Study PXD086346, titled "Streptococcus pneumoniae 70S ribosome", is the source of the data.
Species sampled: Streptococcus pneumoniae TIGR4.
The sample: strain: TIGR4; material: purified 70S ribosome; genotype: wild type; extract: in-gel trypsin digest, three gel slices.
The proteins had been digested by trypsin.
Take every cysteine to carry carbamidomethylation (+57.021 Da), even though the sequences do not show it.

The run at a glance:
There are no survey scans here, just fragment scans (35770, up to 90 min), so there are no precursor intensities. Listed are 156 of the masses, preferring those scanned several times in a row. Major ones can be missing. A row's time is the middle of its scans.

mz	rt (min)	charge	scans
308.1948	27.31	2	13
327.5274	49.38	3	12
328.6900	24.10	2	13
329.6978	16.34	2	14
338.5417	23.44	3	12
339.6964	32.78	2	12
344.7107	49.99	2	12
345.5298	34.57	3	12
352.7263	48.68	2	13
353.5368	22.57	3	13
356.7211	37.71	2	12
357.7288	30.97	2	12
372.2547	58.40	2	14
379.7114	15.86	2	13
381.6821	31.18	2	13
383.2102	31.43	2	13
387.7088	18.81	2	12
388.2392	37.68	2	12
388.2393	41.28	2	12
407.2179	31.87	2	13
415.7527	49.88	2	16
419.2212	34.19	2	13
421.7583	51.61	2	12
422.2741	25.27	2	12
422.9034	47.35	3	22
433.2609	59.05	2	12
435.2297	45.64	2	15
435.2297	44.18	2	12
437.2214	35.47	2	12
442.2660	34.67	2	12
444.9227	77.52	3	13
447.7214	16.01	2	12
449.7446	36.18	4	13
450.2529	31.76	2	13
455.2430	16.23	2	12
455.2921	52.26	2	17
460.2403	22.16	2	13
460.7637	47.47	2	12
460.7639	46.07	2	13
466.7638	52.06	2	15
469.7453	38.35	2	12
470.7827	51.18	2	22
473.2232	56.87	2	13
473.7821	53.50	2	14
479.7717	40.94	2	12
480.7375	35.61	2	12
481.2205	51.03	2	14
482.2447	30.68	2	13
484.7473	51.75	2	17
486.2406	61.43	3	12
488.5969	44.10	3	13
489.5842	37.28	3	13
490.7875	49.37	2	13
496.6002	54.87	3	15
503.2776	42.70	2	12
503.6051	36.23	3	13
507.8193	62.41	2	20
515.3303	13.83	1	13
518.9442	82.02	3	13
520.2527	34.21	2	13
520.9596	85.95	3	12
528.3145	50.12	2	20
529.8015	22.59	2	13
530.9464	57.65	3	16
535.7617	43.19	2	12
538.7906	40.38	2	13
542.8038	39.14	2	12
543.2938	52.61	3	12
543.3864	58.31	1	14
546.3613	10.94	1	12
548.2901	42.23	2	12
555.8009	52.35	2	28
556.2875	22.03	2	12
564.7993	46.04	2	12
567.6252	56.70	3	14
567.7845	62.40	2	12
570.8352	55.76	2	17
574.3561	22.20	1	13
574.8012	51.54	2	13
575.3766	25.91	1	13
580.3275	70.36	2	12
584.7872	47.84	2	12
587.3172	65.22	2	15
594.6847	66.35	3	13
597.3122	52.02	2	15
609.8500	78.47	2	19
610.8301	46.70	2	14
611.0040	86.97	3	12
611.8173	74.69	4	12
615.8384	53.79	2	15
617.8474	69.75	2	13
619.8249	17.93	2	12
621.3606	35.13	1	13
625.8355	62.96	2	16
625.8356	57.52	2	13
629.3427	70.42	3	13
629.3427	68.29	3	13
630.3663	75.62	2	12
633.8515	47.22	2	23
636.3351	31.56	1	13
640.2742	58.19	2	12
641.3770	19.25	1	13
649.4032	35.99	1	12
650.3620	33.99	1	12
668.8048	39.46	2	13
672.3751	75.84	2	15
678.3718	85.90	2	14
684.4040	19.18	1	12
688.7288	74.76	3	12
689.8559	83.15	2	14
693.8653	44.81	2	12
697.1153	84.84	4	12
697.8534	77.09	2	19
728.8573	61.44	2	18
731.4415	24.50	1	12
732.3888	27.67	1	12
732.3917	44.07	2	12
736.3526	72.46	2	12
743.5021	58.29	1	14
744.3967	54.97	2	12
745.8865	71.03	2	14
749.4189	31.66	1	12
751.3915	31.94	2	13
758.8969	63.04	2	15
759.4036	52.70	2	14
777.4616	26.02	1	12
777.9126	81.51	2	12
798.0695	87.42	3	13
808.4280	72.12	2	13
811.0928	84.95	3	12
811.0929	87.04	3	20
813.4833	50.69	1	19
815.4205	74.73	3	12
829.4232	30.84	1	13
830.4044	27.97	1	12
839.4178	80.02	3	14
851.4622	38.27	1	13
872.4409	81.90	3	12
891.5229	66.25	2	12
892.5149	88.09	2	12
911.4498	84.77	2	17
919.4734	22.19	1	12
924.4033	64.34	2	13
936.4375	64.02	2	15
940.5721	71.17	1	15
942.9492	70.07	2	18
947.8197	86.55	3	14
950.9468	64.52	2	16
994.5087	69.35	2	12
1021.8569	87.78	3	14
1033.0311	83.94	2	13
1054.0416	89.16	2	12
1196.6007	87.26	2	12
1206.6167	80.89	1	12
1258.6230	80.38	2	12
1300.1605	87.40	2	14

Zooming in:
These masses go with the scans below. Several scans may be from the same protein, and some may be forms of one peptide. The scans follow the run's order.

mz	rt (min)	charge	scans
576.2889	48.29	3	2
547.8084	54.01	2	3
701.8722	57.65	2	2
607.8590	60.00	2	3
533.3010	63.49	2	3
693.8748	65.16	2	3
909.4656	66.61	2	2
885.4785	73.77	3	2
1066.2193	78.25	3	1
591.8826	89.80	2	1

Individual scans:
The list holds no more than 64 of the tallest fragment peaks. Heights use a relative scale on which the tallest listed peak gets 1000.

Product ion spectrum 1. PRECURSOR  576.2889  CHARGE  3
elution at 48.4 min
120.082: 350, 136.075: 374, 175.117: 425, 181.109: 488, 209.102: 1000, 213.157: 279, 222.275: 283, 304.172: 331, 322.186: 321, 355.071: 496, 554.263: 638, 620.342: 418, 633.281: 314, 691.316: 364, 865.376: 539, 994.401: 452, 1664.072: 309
Assignments: 175.117 = y1; 554.263 = y4; 691.316 = y5; 865.376 = y7; 209.102 = b2; 322.186 = b3; 620.342 = b7; 304.172 = b3-H2O; 181.109 = a2; 136.075 = immonium Y
Best hit: HALLGAGIESSHSYER, strong
Source protein: Peptidase, M42 (Glutamyl aminopeptidase) family (SP_0627, A0A0H2UP05)

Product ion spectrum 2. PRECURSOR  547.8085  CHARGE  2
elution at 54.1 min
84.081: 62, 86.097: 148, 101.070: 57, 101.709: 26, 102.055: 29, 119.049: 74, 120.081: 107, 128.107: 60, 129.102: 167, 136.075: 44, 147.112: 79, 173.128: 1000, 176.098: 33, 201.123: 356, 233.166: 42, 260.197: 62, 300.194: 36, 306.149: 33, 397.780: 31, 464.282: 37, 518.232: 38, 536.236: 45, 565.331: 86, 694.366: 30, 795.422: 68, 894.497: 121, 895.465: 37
Assignments: 147.112 = y1; 260.197 = y2; 464.282 = y4; 565.331 = y5; 694.366 = y6; 795.422 = y7; 894.497 = y8; 201.123 = b2; 300.194 = b3; 129.102 = y1-H2O; 173.128 = a2; 84.081 = immonium K-NH3; 86.097 = immonium L/I; 102.055 = immonium E; 120.081 = immonium F
Best hit: TVVTETGFIK, very strong
Source protein: Peptidase, M42 (Glutamyl aminopeptidase) family (SP_0627, A0A0H2UP05)

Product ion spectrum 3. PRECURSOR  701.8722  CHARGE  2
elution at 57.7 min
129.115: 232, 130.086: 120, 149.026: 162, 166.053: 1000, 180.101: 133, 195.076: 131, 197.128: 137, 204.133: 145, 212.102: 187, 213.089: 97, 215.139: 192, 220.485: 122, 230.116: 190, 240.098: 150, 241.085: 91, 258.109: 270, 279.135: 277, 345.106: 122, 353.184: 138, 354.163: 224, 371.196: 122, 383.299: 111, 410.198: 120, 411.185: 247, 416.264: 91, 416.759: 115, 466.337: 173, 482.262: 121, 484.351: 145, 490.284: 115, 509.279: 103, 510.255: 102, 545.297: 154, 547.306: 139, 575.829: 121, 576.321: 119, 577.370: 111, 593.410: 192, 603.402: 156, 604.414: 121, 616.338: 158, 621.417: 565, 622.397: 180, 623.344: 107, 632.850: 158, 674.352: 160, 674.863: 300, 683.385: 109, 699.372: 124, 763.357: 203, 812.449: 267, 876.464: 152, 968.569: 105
Assignments: 204.133 = y2; 545.297 = y6; 616.338 = y7; 876.464 = y9; 258.109 = b2; 371.196 = b3; 130.086 = y1-NH3; 240.098 = b2-H2O; 241.085 = b2-NH3; 353.184 = b3-H2O; 354.163 = b3-NH3; 410.198 = b4-H2O; 411.185 = b4-NH3; 509.279 = b5-H2O; 510.255 = b5-NH3; 623.344 = b6-NH3; 230.116 = a2
Best hit: QELGVLM(ox)AGGNLGK, strong
Source protein: Sugar ABC transporter, ATP-binding protein (SP_0846, A0A0H2UPF8)

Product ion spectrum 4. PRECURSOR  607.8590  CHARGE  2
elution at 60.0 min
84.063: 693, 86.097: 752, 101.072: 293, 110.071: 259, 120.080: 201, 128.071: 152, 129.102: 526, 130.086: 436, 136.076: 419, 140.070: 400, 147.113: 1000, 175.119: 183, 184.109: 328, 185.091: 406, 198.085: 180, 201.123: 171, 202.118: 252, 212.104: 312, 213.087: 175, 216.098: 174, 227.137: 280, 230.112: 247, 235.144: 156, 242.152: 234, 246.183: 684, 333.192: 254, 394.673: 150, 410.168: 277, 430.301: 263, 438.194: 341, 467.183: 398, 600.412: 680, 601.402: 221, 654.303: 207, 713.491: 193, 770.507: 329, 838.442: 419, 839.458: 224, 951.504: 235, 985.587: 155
Assignments: 147.113 = y1; 246.183 = y2; 430.301 = y4; 600.412 = y6; 713.491 = y7; 770.507 = y8; 985.587 = y11; 230.112 = b2; 129.102 = y1-H2O; 130.086 = y1-NH3; 212.104 = b2-H2O; 213.087 = b2-NH3; 838.442 = b10-H2O; 101.072 = a1; 202.118 = a2; 198.085 = internal TGG-H2O; 216.098 = internal TGG; 86.097 = immonium L/I
Best hit: QTGGTGLGLAIVK, very strong
Source protein: histidine kinase (pnpS, A0A0H2US41)

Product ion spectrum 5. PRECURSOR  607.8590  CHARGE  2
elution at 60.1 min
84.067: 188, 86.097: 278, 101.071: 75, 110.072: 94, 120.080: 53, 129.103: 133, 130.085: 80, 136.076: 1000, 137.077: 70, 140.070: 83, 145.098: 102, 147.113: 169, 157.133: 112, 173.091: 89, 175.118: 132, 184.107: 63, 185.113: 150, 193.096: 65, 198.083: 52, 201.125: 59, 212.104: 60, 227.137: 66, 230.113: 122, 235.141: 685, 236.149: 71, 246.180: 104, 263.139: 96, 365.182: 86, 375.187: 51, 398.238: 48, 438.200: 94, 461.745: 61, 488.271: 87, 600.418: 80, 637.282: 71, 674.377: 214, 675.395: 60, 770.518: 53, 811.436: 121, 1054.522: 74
The same precursor as scan 4 and at about the same time. The peaks in common include scan 4's b2, y1, y2 and y8.
Assignments: 147.113 = y1; 246.180 = y2; 770.518 = y8; 230.113 = b2; 129.103 = y1-H2O; 130.085 = y1-NH3; 212.104 = b2-H2O; 101.071 = a1; 86.097 = immonium L/I
Best hit: QTGGTGLGLAIVK, strong
Source protein: histidine kinase (pnpS, A0A0H2US41)

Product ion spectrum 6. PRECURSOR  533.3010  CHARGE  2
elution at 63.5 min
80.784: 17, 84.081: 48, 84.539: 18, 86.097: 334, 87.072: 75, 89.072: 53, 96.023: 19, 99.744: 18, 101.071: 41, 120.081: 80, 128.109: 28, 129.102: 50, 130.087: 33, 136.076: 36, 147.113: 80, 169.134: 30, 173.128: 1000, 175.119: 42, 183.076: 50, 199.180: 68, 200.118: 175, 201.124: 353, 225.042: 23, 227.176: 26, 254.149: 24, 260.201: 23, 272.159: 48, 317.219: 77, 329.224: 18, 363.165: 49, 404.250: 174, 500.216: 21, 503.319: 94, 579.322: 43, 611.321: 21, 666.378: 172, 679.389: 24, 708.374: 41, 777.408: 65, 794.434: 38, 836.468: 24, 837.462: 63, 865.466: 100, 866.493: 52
Assignments: 147.113 = y1; 260.201 = y2; 317.219 = y3; 404.250 = y4; 503.319 = y5; 666.378 = y6; 794.434 = y7; 865.466 = y8; 201.124 = b2; 272.159 = b3; 129.102 = y1-H2O; 130.087 = y1-NH3; 777.408 = y7-NH3; 254.149 = b3-H2O; 173.128 = a2; 363.165 = internal AQY; 84.081 = immonium K-NH3; 86.097 = immonium L/I; 101.071 = immonium Q; 136.076 = immonium Y
Best hit: SLAQYVSGLK, very strong
Source protein: histidine kinase (pnpS, A0A0H2US41)

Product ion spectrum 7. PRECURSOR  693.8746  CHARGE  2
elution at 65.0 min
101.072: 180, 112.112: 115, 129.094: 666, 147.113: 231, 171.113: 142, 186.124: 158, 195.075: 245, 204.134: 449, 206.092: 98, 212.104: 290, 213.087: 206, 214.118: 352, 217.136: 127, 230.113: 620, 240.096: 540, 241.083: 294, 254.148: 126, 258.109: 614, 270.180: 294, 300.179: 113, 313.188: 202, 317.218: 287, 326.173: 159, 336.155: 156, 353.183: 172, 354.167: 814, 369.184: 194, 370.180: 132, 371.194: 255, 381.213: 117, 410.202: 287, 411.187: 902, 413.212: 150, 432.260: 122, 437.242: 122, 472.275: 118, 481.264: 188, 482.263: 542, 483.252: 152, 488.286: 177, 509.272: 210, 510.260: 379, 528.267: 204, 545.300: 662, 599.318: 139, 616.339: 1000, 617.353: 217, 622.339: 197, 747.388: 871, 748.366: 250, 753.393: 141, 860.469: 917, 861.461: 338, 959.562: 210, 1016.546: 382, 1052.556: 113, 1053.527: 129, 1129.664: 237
Compared with scan 3, the neutral mass is about 16.00 Da lighter. Shared peaks include that scan's b2, b3, y2, y6 and y7. Shifted by that mass: that scan's y9 to 860.469.
Assignments: 147.113 = y1; 204.134 = y2; 317.218 = y3; 488.286 = y5; 545.300 = y6; 616.339 = y7; 747.388 = y8; 860.469 = y9; 1016.546 = y11; 258.109 = b2; 371.194 = b3; 186.124 = y2-H2O; 599.318 = y7-NH3; 240.096 = b2-H2O; 241.083 = b2-NH3; 353.183 = b3-H2O; 354.167 = b3-NH3; 410.202 = b4-H2O; 411.187 = b4-NH3; 509.272 = b5-H2O; 510.260 = b5-NH3; 753.393 = b7-H2O; 101.072 = a1; 230.113 = a2; 171.113 = internal LG; 270.180 = internal LGV
Best hit: QELGVLMAGGNLGK, very strong
Source protein: Sugar ABC transporter, ATP-binding protein (SP_0846, A0A0H2UPF8)

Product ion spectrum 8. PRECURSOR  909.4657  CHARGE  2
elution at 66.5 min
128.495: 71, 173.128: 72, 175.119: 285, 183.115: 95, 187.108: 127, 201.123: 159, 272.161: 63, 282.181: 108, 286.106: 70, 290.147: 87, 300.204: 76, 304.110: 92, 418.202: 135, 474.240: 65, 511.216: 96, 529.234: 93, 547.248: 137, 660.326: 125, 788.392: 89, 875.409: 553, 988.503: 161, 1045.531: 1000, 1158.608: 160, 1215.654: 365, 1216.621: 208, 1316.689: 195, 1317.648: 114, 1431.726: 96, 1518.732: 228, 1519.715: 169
Assignments: 175.119 = y1; 290.147 = y2; 418.202 = y3; 547.248 = y4; 788.392 = y6; 875.409 = y7; 988.503 = y8; 1045.531 = y9; 1215.654 = y11; 1316.689 = y12; 1431.726 = y13; 1518.732 = y14; 201.123 = b2; 660.326 = b7; 1158.608 = b12; 529.234 = y4-H2O; 183.115 = b2-H2O; 282.181 = b3-H2O; 173.128 = a2; 187.108 = internal SV; 272.161 = internal TGI
Best hit: ISVSDTGIGISQLEQDR, very strong
Source protein: histidine kinase (pnpS, A0A0H2US41)

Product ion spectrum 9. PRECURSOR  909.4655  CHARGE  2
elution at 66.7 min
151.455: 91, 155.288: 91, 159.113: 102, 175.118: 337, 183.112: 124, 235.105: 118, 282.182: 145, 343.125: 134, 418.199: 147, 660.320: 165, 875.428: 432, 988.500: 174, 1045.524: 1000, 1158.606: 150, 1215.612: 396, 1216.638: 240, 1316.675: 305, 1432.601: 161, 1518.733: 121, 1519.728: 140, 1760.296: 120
The same precursor as scan 8 and at about the same time. Recurring here: scan 8's b12, y1, y3, y7, y8, y9, y12 and y14.
Assignments: 175.118 = y1; 418.199 = y3; 875.428 = y7; 988.500 = y8; 1045.524 = y9; 1215.612 = y11; 1316.675 = y12; 1518.733 = y14; 660.320 = b7; 1158.606 = b12; 183.112 = b2-H2O; 282.182 = b3-H2O; 1519.728 = y14 iso1
Best hit: ISVSDTGIGISQLEQDR, very strong
Source protein: histidine kinase (pnpS, A0A0H2US41)

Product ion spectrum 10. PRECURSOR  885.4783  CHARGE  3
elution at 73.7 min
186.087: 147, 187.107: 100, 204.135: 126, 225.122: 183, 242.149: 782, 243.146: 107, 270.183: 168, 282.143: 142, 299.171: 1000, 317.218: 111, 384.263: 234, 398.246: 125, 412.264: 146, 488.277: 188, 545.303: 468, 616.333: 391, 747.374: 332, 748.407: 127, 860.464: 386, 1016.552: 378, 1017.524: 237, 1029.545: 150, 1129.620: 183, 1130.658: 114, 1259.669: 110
Relative to scan 7, the neutral mass is about 1267.68 Da heavier. The peaks in common include scan 7's y2, y3, y5, y6, y7, y8, y9 and y11.
Assignments: 204.135 = y2; 317.218 = y3; 488.277 = y5; 545.303 = y6; 616.333 = y7; 747.374 = y8; 860.464 = y9; 1016.552 = y11; 1129.620 = y12; 242.149 = b2; 299.171 = b3; 187.107 = y2-NH3; 225.122 = b2-NH3; 282.143 = b3-NH3; 186.087 = internal QG; 243.146 = internal NK; 270.183 = internal GIV
Best hit: IQGIVSPETTNKQELGVLMAGGNLGK, strong
Source protein: Sugar ABC transporter, ATP-binding protein (SP_0846, A0A0H2UPF8)

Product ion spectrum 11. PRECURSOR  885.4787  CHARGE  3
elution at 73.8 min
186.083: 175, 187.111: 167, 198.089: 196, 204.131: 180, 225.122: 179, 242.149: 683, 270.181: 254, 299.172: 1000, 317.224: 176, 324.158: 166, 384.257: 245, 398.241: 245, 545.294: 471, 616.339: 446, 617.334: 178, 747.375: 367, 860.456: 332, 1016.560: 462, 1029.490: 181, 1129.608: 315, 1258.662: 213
The same precursor as scan 10 and at about the same time. The peaks in common include that scan's b3, y2, y3, y6, y7, y8, y9 and y11.
Assignments: 204.131 = y2; 317.224 = y3; 545.294 = y6; 616.339 = y7; 747.375 = y8; 860.456 = y9; 1016.560 = y11; 1258.662 = y13; 242.149 = b2; 299.172 = b3; 187.111 = y2-NH3; 225.122 = b2-NH3; 270.181 = internal GIV
Best hit: IQGIVSPETTNKQELGVLMAGGNLGK, strong
Source protein: Sugar ABC transporter, ATP-binding protein (SP_0846, A0A0H2UPF8)

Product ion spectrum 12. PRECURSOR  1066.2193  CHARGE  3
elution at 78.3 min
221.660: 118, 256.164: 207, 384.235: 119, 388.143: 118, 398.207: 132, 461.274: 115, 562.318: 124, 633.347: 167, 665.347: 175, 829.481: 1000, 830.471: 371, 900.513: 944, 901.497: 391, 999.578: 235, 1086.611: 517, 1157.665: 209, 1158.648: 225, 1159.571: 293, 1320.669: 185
Assignments: nothing assigned
Best hit: none found

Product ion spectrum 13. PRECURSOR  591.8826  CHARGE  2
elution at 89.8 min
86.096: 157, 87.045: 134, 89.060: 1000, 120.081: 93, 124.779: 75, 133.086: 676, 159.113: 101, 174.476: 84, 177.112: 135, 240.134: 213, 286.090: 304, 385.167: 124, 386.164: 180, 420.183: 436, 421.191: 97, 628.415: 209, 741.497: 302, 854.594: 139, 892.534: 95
Assignments: 628.415 = y5; 741.497 = y6; 854.594 = y7; 240.134 = b3-H2O; 159.113 = a2; 86.096 = immonium L/I
Best hit: VSAAILLNLLR, strong
Source protein: Peptidase, M42 (Glutamyl aminopeptidase) family (SP_0627, A0A0H2UP05)

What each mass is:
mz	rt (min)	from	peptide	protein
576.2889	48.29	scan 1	HALLGAGIESSHSYER	Peptidase, M42 (Glutamyl aminopeptidase) family (A0A0H2UP05)
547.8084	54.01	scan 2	TVVTETGFIK	Peptidase, M42 (Glutamyl aminopeptidase) family (A0A0H2UP05)
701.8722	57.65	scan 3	QELGVLM(ox)AGGNLGK	Sugar ABC transporter, ATP-binding protein (A0A0H2UPF8)
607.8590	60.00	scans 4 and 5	QTGGTGLGLAIVK	pnpS
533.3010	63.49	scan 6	SLAQYVSGLK	pnpS
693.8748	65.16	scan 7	QELGVLMAGGNLGK	Sugar ABC transporter, ATP-binding protein (A0A0H2UPF8)
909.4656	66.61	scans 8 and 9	ISVSDTGIGISQLEQDR	pnpS
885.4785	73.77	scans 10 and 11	IQGIVSPETTNKQELGVLMAGGNLGK	Sugar ABC transporter, ATP-binding protein (A0A0H2UPF8)
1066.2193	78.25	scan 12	not assigned	-
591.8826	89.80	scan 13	VSAAILLNLLR	Peptidase, M42 (Glutamyl aminopeptidase) family (A0A0H2UP05)

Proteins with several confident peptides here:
- Scans 1, 2 and 13: 3 peptides of Peptidase, M42 (Glutamyl aminopeptidase) family (SP_0627, A0A0H2UP05). These scans cover residues 169-178, 186-196 and 307-322 of its 345 residues.
- Scans 3, 7, 10 and 11: 2 peptides of Sugar ABC transporter, ATP-binding protein (SP_0846, A0A0H2UPF8). These scans cover residues 481-506 of its 511 residues.
- Scans 4, 5, 6, 8 and 9: 3 peptides of histidine kinase (pnpS, A0A0H2US41). These scans cover residues 81-90, 366-382 and 397-409 of its 443 residues.